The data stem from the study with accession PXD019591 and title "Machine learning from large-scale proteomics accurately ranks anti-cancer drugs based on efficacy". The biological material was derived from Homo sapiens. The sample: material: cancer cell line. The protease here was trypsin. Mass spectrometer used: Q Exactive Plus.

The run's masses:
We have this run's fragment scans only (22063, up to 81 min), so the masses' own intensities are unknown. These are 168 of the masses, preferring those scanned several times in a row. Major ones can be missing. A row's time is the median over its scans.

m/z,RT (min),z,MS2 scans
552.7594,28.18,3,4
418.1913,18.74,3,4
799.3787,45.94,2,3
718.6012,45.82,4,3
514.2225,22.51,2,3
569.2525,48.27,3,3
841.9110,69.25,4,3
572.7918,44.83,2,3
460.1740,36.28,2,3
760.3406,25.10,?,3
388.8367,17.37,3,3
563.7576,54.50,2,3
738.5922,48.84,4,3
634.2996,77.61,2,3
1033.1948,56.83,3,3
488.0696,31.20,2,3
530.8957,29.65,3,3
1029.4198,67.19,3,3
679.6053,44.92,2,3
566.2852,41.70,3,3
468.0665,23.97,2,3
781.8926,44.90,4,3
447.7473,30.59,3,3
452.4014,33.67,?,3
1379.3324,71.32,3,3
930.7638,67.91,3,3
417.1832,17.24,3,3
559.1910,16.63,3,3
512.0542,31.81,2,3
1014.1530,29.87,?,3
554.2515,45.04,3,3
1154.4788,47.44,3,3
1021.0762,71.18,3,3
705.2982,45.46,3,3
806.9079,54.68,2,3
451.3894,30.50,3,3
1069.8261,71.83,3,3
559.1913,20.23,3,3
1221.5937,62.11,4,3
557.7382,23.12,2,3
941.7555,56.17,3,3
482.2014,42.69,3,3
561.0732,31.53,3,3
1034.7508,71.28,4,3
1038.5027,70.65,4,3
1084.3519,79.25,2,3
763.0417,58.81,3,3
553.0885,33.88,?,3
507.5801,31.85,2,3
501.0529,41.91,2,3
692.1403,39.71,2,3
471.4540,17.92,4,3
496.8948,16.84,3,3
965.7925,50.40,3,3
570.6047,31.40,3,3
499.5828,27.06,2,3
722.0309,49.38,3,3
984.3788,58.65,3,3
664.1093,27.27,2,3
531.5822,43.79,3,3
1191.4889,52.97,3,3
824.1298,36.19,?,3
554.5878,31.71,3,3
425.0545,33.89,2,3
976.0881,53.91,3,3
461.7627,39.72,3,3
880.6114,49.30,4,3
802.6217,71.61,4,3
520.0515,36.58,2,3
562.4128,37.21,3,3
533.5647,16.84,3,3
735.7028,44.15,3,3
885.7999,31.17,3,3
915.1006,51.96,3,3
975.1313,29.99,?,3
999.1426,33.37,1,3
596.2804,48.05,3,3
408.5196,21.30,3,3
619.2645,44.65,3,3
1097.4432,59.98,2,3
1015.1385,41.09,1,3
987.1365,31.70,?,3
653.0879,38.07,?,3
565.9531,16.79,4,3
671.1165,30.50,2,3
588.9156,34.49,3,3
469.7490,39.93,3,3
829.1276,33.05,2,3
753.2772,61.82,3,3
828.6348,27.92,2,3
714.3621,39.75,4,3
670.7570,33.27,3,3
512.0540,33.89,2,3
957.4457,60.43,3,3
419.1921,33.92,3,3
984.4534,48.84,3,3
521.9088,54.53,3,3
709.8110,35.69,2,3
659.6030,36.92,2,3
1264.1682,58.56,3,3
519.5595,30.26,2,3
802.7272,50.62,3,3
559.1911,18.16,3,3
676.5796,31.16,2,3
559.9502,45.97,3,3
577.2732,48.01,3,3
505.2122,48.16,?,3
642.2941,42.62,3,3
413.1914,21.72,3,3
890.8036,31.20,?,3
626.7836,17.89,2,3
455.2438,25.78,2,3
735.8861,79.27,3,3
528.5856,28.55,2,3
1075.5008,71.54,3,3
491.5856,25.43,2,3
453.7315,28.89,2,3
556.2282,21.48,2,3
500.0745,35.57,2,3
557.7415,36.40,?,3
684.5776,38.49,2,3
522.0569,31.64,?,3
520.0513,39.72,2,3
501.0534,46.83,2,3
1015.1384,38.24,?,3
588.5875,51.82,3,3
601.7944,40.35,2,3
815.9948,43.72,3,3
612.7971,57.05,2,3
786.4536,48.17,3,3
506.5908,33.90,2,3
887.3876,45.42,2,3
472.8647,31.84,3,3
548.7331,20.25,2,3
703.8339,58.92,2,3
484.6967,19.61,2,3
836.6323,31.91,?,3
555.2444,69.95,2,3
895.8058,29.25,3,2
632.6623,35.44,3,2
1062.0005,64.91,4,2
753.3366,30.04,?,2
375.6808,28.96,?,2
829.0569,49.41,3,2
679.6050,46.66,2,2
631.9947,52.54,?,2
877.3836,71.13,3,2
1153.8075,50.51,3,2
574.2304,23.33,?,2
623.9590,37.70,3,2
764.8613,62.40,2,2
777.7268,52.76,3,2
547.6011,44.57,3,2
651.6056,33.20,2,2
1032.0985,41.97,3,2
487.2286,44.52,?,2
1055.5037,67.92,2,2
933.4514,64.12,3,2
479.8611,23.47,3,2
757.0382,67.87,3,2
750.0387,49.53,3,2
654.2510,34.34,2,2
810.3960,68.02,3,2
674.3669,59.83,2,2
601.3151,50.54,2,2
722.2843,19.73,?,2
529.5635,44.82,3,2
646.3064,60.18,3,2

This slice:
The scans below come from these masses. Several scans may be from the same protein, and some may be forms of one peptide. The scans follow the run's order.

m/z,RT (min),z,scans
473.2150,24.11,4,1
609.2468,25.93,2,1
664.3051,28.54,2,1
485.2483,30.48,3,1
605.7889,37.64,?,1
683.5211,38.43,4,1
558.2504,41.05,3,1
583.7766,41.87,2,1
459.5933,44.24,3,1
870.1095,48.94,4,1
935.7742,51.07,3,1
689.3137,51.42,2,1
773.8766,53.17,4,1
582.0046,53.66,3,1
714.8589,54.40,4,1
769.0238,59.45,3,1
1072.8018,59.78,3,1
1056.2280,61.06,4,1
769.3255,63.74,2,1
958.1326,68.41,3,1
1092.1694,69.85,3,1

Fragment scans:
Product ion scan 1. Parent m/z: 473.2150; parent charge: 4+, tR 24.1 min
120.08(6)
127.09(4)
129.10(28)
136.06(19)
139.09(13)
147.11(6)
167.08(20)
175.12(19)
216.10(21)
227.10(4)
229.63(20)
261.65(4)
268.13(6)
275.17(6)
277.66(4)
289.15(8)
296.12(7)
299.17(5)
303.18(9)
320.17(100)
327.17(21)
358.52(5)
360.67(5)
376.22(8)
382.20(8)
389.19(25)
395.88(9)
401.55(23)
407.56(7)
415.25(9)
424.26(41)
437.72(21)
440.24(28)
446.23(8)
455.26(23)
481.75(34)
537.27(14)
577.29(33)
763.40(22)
Peaks accounted for: none
Leading candidate: no confident match

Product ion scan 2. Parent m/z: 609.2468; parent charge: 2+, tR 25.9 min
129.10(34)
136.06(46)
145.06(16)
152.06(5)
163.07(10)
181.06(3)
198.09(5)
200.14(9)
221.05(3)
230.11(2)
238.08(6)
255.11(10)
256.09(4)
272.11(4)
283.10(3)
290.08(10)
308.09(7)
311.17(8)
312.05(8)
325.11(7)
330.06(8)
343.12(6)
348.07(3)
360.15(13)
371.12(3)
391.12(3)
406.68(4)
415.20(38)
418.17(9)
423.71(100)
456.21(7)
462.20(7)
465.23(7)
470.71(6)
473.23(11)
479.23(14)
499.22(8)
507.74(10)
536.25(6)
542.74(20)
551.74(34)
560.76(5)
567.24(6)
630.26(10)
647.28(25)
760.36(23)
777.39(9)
Peaks accounted for:
y2 +GS 163.07
b3 +KC(cam)E 418.17
b5 +TQ 647.28
b6 +L 760.36
y2-H2O 145.06
y4-H3PO4 360.15
y5-H3PO4 473.23
b2-NH3 272.11
b5-NH3 630.26
b7-H3PO4++ 415.20
b8-H3PO4++ 479.23
b9-H3PO4++ 507.74
Leading candidate: KC(cam)ETQLS(ph)QGS
Confidence in the match: 99%
Protein: Dedicator of cytokinesis protein 8 (DOCK8, Q8NF50)

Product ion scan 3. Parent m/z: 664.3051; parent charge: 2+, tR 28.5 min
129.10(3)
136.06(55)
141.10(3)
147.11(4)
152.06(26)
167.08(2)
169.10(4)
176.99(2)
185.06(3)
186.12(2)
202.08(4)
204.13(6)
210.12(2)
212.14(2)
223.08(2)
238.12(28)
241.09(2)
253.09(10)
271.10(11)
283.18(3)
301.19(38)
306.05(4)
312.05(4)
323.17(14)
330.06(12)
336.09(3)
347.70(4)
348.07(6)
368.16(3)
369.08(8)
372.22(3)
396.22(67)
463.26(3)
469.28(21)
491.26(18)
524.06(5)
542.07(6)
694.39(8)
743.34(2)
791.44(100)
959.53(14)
Peaks accounted for:
y1 +K 147.11
y2 +G 204.13
y3 +P 301.19
y4 +A 372.22
y5 +P 469.28
y7 +PQ 694.39
y7++ 347.70
y8 +P 791.44
y8++ 396.22
y10 +PA 959.53
b2 +NS 202.08
b3 +S(ph) 369.08
y1-H2O 129.10
y2-H2O 186.12
y3-H2O 283.18
b2-NH3 185.06
b3-H3PO4 271.10
b4-H3PO4 368.16
PA-CO internal 141.10
PA internal 169.10
PPQ internal 323.17
S(ph)PA internal 336.09
PAPPQ internal 491.26
Leading candidate: NSS(ph)PAPPQPAPGK
Confidence in the match: 98%
Protein: Cyclin-dependent kinase 12 (CDK12, Q9NYV4)

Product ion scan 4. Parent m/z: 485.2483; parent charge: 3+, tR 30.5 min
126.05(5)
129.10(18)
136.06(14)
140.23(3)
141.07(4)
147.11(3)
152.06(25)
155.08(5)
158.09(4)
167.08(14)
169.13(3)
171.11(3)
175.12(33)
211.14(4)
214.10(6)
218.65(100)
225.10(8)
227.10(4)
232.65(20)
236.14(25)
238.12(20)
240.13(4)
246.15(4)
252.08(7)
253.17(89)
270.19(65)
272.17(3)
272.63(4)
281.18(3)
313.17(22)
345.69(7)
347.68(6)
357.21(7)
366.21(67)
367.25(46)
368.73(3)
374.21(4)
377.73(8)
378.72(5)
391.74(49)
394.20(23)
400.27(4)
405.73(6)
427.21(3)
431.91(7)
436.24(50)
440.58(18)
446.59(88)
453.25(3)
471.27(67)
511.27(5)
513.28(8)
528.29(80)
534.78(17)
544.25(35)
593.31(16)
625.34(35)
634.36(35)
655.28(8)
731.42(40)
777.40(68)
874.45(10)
Peaks accounted for:
y1 +R 175.12
y2 +A 246.15
y3 +Q 374.21
y4 +P 471.27
y4++ 236.14
y5 +G 528.29
y6 +P 625.34
y6++ 313.17
y10++ 544.25
b2 +LR 270.19
b3 +P 367.25
b4++ +P 232.65
y1-NH3 158.09
y7-H3PO4++ 347.68
b2-NH3 253.17
b7-H3PO4 731.42
b7-H3PO4++ 366.21
PG internal 155.08
Leading candidate: LRPPPTS(ph)PGPQAR
Confidence in the match: 90%
Other possibilities: LRPPPT(ph)SPGPQAR - 5%
Protein: TSC22 domain family protein 4 (TSC22D4, Q9Y3Q8)

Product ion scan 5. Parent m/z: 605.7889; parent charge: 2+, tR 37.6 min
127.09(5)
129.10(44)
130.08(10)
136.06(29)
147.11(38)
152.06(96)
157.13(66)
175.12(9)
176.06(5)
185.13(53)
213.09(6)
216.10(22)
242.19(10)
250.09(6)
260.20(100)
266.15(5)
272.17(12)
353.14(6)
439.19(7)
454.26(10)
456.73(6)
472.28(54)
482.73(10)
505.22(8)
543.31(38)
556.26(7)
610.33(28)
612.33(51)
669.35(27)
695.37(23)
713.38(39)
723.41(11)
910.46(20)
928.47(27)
Peaks accounted for:
y1 +K 147.11
y2 +L 260.20
y4 +PD 472.28
y5 +A 543.31
b2 +LA 185.13
y1-H2O 129.10
y1-NH3 130.08
y2-H2O 242.19
y4-H2O 454.26
y6-H3PO4 612.33
y7-H3PO4 713.38
y9-H3PO4 928.47
y9-NH3++ 505.22
a2 157.13
PD internal 213.09
TN internal 216.10
Leading candidate: LATNTS(ph)APDLK
Confidence in the match: 95%
Other possibilities: LATNT(ph)SAPDLK - 5%
Protein: Microtubule-associated protein 4 (MAP4, P27816)

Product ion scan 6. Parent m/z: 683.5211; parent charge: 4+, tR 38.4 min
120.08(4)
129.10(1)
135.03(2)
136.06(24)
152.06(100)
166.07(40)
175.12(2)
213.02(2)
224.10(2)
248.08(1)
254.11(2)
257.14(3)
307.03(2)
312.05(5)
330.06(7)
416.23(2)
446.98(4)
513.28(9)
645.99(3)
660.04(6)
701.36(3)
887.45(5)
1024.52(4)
Peaks accounted for:
y1 +R 175.12
y4 +GPS 416.23
y5 +P 513.28
y5++ 257.14
y7 +ST 701.36
y9 +SV 887.45
y10 +H 1024.52
F immonium 120.08
Leading candidate: ATS(ph)PSSSVS(ph)GDFDDGHHSVSTPGPSR
Confidence in the match: 10%
Other possibilities: ATS(ph)PSSS(ph)VSGDFDDGHHSVSTPGPSR - 10%; ATS(ph)PSS(ph)SVSGDFDDGHHSVSTPGPSR - 10%; ATS(ph)PS(ph)SSVSGDFDDGHHSVSTPGPSR - 5%
Protein: Protein polybromo-1 (PBRM1, Q86U86), if the peptide is right

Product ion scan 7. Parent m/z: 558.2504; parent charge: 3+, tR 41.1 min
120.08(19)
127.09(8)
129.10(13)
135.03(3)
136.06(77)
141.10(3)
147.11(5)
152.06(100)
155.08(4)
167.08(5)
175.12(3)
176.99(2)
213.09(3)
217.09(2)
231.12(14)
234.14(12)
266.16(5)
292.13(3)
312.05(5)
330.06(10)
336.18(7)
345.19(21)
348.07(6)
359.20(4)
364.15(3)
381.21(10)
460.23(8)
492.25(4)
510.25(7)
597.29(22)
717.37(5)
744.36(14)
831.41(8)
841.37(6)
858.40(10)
Peaks accounted for:
y1 +K 147.11
y2 +S 234.14
y3 +F 381.21
y4 +E 510.25
y5 +S 597.29
y6 +F 744.36
y7 +N 858.40
b2 +KH 266.16
y1-H2O 129.10
y4-H2O 492.25
y7-NH3 841.37
b4-H2O 460.23
b7-H3PO4 717.37
b8-H3PO4 831.41
FSE internal 364.15
F immonium 120.08
Leading candidate: KHPDAS(ph)VNFSEFSK
Confidence in the match: 99%
Protein: High mobility group protein B1 (HMGB1, P09429)

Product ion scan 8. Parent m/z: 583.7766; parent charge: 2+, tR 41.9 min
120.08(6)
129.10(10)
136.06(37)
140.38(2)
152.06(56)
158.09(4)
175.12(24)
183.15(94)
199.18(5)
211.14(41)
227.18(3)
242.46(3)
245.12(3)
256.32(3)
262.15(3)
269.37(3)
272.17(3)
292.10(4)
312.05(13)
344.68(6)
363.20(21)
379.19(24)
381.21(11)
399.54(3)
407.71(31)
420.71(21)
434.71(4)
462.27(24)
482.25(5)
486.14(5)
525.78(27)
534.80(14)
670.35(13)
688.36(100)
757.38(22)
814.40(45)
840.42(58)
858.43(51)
Peaks accounted for:
y1 +R 175.12
y2 +S 262.15
y4 +SL 462.27
y6 +PE 688.36
y6++ 344.68
b2 +PL 211.14
y1-NH3 158.09
y2-NH3 245.12
y6-H2O 670.35
y7-H3PO4 757.38
y7-H3PO4++ 379.19
y8-H3PO4 858.43
b4-H3PO4 381.21
a2 183.15
Leading candidate: PLTS(ph)PESLSR
Confidence in the match: 99%
Protein: Large proline-rich protein BAG6 (BAG6, P46379)

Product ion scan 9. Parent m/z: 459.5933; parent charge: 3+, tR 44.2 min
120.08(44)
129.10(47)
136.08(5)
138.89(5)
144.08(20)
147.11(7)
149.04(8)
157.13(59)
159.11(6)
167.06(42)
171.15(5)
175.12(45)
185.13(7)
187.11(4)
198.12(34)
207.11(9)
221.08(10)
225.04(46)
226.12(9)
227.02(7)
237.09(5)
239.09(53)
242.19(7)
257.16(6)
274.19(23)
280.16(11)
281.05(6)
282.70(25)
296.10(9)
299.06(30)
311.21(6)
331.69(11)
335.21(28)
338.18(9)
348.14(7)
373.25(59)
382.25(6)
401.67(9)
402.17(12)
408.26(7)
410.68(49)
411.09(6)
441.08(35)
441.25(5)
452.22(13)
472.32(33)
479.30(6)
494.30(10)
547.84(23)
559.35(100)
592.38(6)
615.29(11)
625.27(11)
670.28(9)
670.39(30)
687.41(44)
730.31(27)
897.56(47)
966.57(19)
Peaks accounted for:
y1 +R 175.12
y2 +V 274.19
y3 +V 373.25
y4 +V 472.32
y5 +S 559.35
y6 +Q 687.41
y8 +PL 897.56
b2 +AL 185.13
y2-NH3 257.16
y6-NH3 670.39
y6-H2O++ 335.21
y9-H3PO4 966.57
y10-H3PO4++ 547.84
b4-H3PO4 382.25
b5-H3PO4 479.30
b6-H3PO4 592.38
a2 157.13
SV-CO internal 159.11
SV internal 187.11
LK internal 242.19
KS(ph) internal 296.10
Leading candidate: ALKS(ph)PLQSVVVR
Confidence in the match: 99%
Protein: Thyroid hormone receptor-associated protein 3 (THRAP3, Q9Y2W1)

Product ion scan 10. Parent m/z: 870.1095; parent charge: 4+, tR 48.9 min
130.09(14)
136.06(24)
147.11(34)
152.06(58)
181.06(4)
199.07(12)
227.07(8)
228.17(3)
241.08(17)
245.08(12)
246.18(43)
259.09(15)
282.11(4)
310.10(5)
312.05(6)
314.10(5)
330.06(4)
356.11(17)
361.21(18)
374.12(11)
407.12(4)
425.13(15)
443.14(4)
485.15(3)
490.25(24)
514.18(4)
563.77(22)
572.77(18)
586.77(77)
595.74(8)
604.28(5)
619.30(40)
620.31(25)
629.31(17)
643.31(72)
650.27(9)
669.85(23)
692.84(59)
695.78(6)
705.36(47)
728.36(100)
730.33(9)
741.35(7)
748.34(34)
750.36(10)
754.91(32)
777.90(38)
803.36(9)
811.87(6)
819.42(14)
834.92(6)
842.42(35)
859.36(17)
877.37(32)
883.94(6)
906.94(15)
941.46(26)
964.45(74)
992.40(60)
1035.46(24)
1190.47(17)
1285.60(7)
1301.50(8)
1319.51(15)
Peaks accounted for: none
Leading candidate: unknown

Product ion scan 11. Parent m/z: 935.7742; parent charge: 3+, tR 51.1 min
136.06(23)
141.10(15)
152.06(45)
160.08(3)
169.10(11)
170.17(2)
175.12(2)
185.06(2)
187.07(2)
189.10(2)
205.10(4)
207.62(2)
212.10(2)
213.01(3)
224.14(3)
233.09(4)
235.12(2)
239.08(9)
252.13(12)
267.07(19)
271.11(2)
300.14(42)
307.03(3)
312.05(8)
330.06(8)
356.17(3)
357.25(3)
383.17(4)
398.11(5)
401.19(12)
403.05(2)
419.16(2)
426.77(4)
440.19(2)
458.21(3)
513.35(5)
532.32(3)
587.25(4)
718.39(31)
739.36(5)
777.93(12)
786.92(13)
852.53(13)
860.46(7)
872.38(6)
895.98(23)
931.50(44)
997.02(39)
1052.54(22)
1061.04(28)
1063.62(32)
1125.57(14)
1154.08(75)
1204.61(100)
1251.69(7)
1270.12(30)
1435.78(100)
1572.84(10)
Peaks accounted for:
y3 +PIK 357.25
y4 +R 513.35
y7 +PLE 852.53
y7++ 426.77
y9 +PN 1063.62
y9++ 532.32
y11 +ST 1251.69
y13 +PS 1435.78
y13++ 718.39
y14 +H 1572.84
y14++ 786.92
y15++ +F 860.46
y16++ +A 895.98
y17++ +A 931.50
y18++ +M 997.02
y19++ +Q 1061.04
y20++ +E 1125.57
y21++ +G 1154.08
y22++ +T 1204.61
y23++ +M 1270.12
b2 +S(ph)V 267.07
b3 +M 398.11
y14-H2O++ 777.93
y19-NH3++ 1052.54
b2-H3PO4 169.10
b3-H3PO4 300.14
b4-H3PO4 401.19
b5-H3PO4 458.21
b6-H3PO4 587.25
a2 239.08
GE internal 187.07
MT-CO internal 205.10
PN internal 212.10
MT internal 233.09
HP internal 235.12
AFH internal 356.17
MTGE internal 419.16
Leading candidate: S(ph)VMTGEQMAAFHPSSTPNPLERPIK
Confidence in the match: 99%
Protein: Rho GTPase-activating protein 25 (ARHGAP25, P42331)

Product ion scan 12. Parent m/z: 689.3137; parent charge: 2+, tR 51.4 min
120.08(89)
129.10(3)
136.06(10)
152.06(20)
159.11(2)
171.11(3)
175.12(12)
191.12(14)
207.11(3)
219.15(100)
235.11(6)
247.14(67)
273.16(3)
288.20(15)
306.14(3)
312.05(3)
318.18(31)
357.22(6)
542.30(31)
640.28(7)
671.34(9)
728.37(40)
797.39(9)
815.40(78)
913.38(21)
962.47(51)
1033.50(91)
Peaks accounted for:
y1 +R 175.12
y2 +L 288.20
y5 +GQS(ph) 640.28
y8 +SGE 913.38
b2 +FV 247.14
b3 +A 318.18
y3-H3PO4 357.22
y5-H3PO4 542.30
y6-H3PO4 671.34
y7-H3PO4 728.37
y8-H3PO4 815.40
y9-H3PO4 962.47
y10-H3PO4 1033.50
a2 219.15
VA internal 171.11
FS-CO internal 207.11
FS internal 235.11
AFS internal 306.14
F immonium 120.08
Leading candidate: FVAFSGEGQS(ph)LR
Confidence in the match: 99%
Protein: Ubiquitin recognition factor in ER-associated degradation protein 1 (UFD1, Q92890)

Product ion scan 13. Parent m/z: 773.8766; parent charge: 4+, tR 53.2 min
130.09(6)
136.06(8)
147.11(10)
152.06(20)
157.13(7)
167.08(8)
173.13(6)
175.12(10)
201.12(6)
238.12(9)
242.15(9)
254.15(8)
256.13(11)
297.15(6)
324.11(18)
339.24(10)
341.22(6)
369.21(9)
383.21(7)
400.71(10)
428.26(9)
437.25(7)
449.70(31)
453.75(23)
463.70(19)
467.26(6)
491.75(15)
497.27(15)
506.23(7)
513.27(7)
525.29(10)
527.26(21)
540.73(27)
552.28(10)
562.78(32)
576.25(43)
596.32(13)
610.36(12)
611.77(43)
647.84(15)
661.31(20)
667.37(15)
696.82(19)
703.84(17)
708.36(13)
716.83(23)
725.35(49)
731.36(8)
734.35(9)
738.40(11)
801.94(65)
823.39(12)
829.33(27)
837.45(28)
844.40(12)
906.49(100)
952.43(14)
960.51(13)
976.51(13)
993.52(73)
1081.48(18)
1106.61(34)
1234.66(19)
Peaks accounted for:
y1 +R 175.12
y3 +AH 383.21
y5 +AA 525.29
y6 +A 596.32
y7 +A 667.37
y8 +A 738.40
y10 +PA 906.49
y10++ 453.75
y11 +S 993.52
y11++ 497.27
y12 +L 1106.61
y13 +Q 1234.66
y17++ 801.94
y18++ +A 837.45
b2 +RS(ph) 324.11
b9-H3PO4 829.33
b10-H3PO4++ 463.70
b12-H3PO4++ 540.73
b13-H3PO4++ 576.25
b14-H3PO4++ 611.77
b15-H3PO4++ 661.31
b16-H3PO4++ 696.82
LS-CO internal 173.13
LS internal 201.12
APS-H2O internal 238.12
LQ internal 242.15
APS internal 256.13
PGAA internal 297.15
PSAL internal 369.21
PGAAVA internal 467.26
PSALQL internal 610.36
Leading candidate: RS(ph)PPGAGGS(ph)PPGAAVAPSALQLSPAAAAAAAHR
Confidence in the match: 99%
Protein: Iroquois-class homeodomain protein IRX-3 (IRX3, P78415)

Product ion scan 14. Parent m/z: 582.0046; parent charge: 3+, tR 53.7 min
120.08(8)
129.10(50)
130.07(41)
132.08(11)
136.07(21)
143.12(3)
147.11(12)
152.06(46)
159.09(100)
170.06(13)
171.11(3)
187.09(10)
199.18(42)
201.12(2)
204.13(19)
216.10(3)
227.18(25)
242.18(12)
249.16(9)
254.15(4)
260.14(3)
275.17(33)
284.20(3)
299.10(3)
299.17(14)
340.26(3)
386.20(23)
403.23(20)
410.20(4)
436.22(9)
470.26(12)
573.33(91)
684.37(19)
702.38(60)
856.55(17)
Peaks accounted for:
y1 +K 147.11
y2 +G 204.13
y3 +A 275.17
y4 +Q 403.23
y6 +GI 573.33
y7 +E 702.38
b2 +IL 227.18
b3 +I 340.26
b8 856.55
y1-H2O 129.10
y4-NH3 386.20
y7-H2O 684.37
y8-NH3++ 436.22
a2 199.18
GI-CO internal 143.12
GI internal 171.11
LS internal 201.12
GIQ internal 299.17
W immonium 159.09
Leading candidate: ILIKLSSTWEGIQAGK
Confidence in the match: 99%
Protein: Transaldolase (TALDO1, P37837)

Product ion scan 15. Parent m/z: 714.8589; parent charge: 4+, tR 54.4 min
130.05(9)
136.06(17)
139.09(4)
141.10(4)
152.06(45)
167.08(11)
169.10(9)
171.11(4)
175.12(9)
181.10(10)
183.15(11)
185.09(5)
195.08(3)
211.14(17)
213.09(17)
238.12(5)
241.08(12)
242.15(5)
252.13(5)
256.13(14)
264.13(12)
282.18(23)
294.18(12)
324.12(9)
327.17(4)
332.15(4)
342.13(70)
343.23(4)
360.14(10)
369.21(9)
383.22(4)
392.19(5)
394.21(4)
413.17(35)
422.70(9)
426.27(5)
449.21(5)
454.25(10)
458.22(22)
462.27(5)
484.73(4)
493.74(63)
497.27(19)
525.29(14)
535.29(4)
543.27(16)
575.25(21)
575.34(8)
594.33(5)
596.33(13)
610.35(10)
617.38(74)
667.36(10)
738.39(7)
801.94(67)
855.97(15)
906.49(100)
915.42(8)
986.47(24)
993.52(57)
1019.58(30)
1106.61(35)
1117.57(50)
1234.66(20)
Peaks accounted for:
y1 +R 175.12
y4 +AAH 454.25
y5 +A 525.29
y6 +A 596.33
y7 +A 667.36
y8 +A 738.39
y10 +PA 906.49
y11 +S 993.52
y11++ 497.27
y12 +L 1106.61
y13 +Q 1234.66
y17++ 801.94
b2 +SP 185.09
b2-H2O 167.08
b3-H2O 264.13
b5-H2O 392.19
b6-H2O 449.21
b12-H3PO4 915.42
b13-H3PO4 986.47
APS-H2O internal 238.12
AAV internal 242.15
PPG internal 252.13
APS internal 256.13
APSA internal 327.17
PSAL internal 369.21
PPGAA internal 394.21
ALQL internal 426.27
PSALQL internal 610.35
Leading candidate: SPPGAGGS(ph)PPGAAVAPSALQLSPAAAAAAAHR
Confidence in the match: 50%
Other possibilities: S(ph)PPGAGGSPPGAAVAPSALQLSPAAAAAAAHR - 40%
Protein: Iroquois-class homeodomain protein IRX-3 (IRX3, P78415)

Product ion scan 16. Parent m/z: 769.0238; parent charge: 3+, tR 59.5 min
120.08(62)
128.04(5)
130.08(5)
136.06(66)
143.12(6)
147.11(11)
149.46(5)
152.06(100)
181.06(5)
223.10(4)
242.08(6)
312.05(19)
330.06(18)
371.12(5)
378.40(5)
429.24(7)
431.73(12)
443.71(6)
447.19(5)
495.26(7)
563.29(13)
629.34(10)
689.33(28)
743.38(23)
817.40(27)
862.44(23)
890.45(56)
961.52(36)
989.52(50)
Peaks accounted for:
y1 +K 147.11
y6 689.33
y8 +GA 817.40
b5 629.34
b6 +N 743.38
b7 +F 890.45
b8 +V 989.52
b8++ 495.26
y1-NH3 130.08
y9-H3PO4++ 443.71
a8 961.52
F immonium 120.08
Leading candidate: IFRPDNFVFGQS(ph)GAGNNWAK
Confidence in the match: 90%
Protein: Tubulin beta chain (TUBB, P07437) (or a close relative)

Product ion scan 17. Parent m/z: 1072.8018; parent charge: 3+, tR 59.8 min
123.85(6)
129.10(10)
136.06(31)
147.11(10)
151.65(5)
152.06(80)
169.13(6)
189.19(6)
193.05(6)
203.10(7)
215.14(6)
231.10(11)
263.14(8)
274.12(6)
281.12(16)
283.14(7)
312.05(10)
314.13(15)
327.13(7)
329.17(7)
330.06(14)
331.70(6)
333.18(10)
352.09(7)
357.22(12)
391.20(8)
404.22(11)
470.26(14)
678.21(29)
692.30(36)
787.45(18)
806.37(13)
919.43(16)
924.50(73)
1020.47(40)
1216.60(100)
Peaks accounted for:
y1 +K 147.11
y3 +AD 333.18
y4 +A 404.22
y6 +C(cam)Q 692.30
y8 +NI 919.43
y9 +T 1020.47
y11 +PV 1216.60
b2 +TE 231.10
y1-H2O 129.10
y15-H3PO4++ 806.37
b3-H2O 314.13
a2 203.10
YV internal 263.14
PND internal 327.13
PSS(ph)PND internal 678.21
Leading candidate: TETYVEANMGLNPSS(ph)PNDPVTNIC(cam)QAADK
Confidence in the match: 70%
Other possibilities: TET(ph)YVEANMGLNPSSPNDPVTNIC(cam)QAADK - 5%; TETYVEANMGLNPS(ph)SPNDPVTNIC(cam)QAADK - 5%
Protein: Retinoic acid receptor RXR-alpha (RXRA, P19793)

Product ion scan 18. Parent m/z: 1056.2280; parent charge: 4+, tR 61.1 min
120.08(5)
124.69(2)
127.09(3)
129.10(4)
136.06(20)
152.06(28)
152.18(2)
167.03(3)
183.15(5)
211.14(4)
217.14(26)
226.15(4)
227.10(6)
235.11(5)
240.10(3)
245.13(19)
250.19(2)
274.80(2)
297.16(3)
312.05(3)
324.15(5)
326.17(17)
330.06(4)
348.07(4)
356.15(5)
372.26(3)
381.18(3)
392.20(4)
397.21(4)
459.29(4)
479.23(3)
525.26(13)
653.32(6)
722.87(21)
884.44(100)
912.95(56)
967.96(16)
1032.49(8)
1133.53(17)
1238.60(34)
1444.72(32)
Peaks accounted for:
y3 +KPK 372.26
y4 +S 459.29
y14 1444.72
y14++ 722.87
y15+++ +E 525.26
y17++ +PP 884.44
y18++ +G 912.95
b2 +ML 245.13
b3 +F 392.20
b4 +S 479.23
y1-H2O 129.10
y2-H2O 226.15
y19-H2O++ 967.96
y20-NH3++ 1032.49
a2 217.14
PL-CO internal 183.15
PL internal 211.14
PE internal 227.10
FS internal 235.11
PAQ internal 297.16
PPE internal 324.15
PLD internal 326.17
PEE internal 356.15
GPPE internal 381.18
PLDA internal 397.21
PLDAQQ internal 653.32
F immonium 120.08
Leading candidate: MLFSPEEMDLS(ph)QEQPLDAQQGPPEPAQESLSGSESKPK
Confidence in the match: 50%
Other possibilities: MLFS(ph)PEEMDLSQEQPLDAQQGPPEPAQESLSGSESKPK - 10%
Protein: Prolyl 3-hydroxylase 1 (P3H1, Q32P28), if the peptide is right

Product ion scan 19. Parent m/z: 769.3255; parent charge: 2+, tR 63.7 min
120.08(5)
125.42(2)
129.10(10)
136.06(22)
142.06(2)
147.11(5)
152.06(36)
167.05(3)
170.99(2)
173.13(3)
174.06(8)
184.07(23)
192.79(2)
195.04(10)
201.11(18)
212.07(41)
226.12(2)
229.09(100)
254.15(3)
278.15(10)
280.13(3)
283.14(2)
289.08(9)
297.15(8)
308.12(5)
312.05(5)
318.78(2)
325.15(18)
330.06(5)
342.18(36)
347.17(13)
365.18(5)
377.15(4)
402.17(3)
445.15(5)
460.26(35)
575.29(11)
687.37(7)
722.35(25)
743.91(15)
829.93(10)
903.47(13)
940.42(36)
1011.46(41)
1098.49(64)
Peaks accounted for:
y1 +K 147.11
y2 +M 278.15
y3 +S(ph) 445.15
b2 +NN 229.09
b3 +L 342.18
y1-H2O 129.10
y3-H3PO4 347.17
y4-H3PO4 460.26
y5-H3PO4 575.29
y6-H3PO4 722.35
y8-H3PO4 940.42
y9-H3PO4 1011.46
y10-H3PO4 1098.49
b2-NH3 212.07
b3-NH3 325.15
SASM internal 377.15
F immonium 120.08
Leading candidate: NNLSASMFDLS(ph)MK
Confidence in the match: 99%
Protein: Rab11 family-interacting protein 5 (RAB11FIP5, Q9BXF6)

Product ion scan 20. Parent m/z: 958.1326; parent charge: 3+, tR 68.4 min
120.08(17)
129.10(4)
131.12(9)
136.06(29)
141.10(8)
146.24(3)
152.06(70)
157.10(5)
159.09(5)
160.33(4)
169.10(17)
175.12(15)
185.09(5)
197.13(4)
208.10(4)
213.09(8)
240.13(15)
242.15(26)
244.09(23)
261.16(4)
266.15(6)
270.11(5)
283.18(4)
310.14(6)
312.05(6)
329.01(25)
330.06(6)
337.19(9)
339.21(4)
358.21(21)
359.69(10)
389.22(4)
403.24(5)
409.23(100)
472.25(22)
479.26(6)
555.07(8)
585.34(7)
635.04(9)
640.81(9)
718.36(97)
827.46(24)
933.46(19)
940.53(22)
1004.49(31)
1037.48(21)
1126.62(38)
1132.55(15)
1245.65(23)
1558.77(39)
Peaks accounted for:
y1 +R 175.12
y3 +PH 409.23
y6 +PPD 718.36
y6++ 359.69
y8 +SQ 933.46
y9 +A 1004.49
y10 +Q 1132.55
y11 +L 1245.65
b8 1037.48
b11++ +SGV 640.81
b3-H3PO4 339.21
GV-CO internal 129.10
GV internal 157.10
PD-CO internal 185.09
PD internal 213.09
LQ internal 242.15
PPD internal 310.14
FLQ internal 389.22
F immonium 120.08
Leading candidate: RLS(ph)LMEQVSGVEAFLQASQPPDPHR
Confidence in the match: 85%
Protein: Insulin receptor substrate 2 (IRS2, Q9Y4H2)

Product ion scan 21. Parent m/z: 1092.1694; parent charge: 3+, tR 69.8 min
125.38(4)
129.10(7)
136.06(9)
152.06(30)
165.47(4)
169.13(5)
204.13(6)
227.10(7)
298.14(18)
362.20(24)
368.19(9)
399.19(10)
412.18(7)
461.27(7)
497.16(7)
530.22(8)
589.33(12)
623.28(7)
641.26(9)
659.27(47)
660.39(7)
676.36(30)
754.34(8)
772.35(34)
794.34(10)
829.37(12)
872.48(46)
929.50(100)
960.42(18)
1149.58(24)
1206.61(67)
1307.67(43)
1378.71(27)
Peaks accounted for:
y4 362.20
y5 +V 461.27
y7 +GA 589.33
y8 +S 676.36
y10 +PV 872.48
y11 +G 929.50
y13 +GY 1149.58
y14 +G 1206.61
y15 +T 1307.67
b4 497.16
y1-H2O 129.10
b4-H3PO4 399.19
b5-H3PO4 530.22
b6-H3PO4 659.27
b7-H3PO4 772.35
b8-H3PO4 829.37
b9-H3PO4 960.42
PE internal 227.10
PEA internal 298.14
Leading candidate: S(ph)LSEMEIGMVVGGPEASAAATGGYGPVSGAVSGAK
Confidence in the match: 60%
Other possibilities: SLS(ph)EMEIGMVVGGPEASAAATGGYGPVSGAVSGAK - 30%
Protein: Serum response factor (SRF, P11831)

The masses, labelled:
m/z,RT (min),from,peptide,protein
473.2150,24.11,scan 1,unknown,-
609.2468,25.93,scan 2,KC(cam)ETQLS(ph)QGS,DOCK8
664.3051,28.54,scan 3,NSS(ph)PAPPQPAPGK,CDK12
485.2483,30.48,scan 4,LRPPPTS(ph)PGPQAR (site uncertain),TSC22D4
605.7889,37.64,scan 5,LATNTS(ph)APDLK (site uncertain),MAP4
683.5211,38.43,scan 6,ATS(ph)PSSSVS(ph)GDFDDGHHSVSTPGPSR (only a guess),"PBRM1, if the peptide is right"
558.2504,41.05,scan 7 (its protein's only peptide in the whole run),KHPDAS(ph)VNFSEFSK,HMGB1 (rests on one peptide)
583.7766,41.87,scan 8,PLTS(ph)PESLSR,BAG6
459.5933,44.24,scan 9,ALKS(ph)PLQSVVVR,THRAP3
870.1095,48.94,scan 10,unknown,-
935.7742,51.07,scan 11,S(ph)VMTGEQMAAFHPSSTPNPLERPIK,ARHGAP25
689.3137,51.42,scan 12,FVAFSGEGQS(ph)LR,UFD1
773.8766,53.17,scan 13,RS(ph)PPGAGGS(ph)PPGAAVAPSALQLSPAAAAAAAHR,IRX3
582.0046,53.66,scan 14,ILIKLSSTWEGIQAGK,TALDO1
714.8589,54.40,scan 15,SPPGAGGS(ph)PPGAAVAPSALQLSPAAAAAAAHR (site uncertain),IRX3
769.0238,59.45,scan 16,IFRPDNFVFGQS(ph)GAGNNWAK,TUBB (or a close relative)
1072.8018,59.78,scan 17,TETYVEANMGLNPSS(ph)PNDPVTNIC(cam)QAADK (site uncertain),RXRA
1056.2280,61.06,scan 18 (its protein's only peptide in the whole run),MLFSPEEMDLS(ph)QEQPLDAQQGPPEPAQESLSGSESKPK (uncertain),"P3H1, if the peptide is right (rests on one peptide)"
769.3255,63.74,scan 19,NNLSASMFDLS(ph)MK,RAB11FIP5
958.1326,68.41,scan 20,RLS(ph)LMEQVSGVEAFLQASQPPDPHR,IRS2
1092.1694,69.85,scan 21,S(ph)LSEMEIGMVVGGPEASAAATGGYGPVSGAVSGAK (site uncertain),SRF

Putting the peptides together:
- Scans 13 and 15: 2 peptides of Iroquois-class homeodomain protein IRX-3 (IRX3, P78415). These scans cover residues 364-396 of its 501 residues.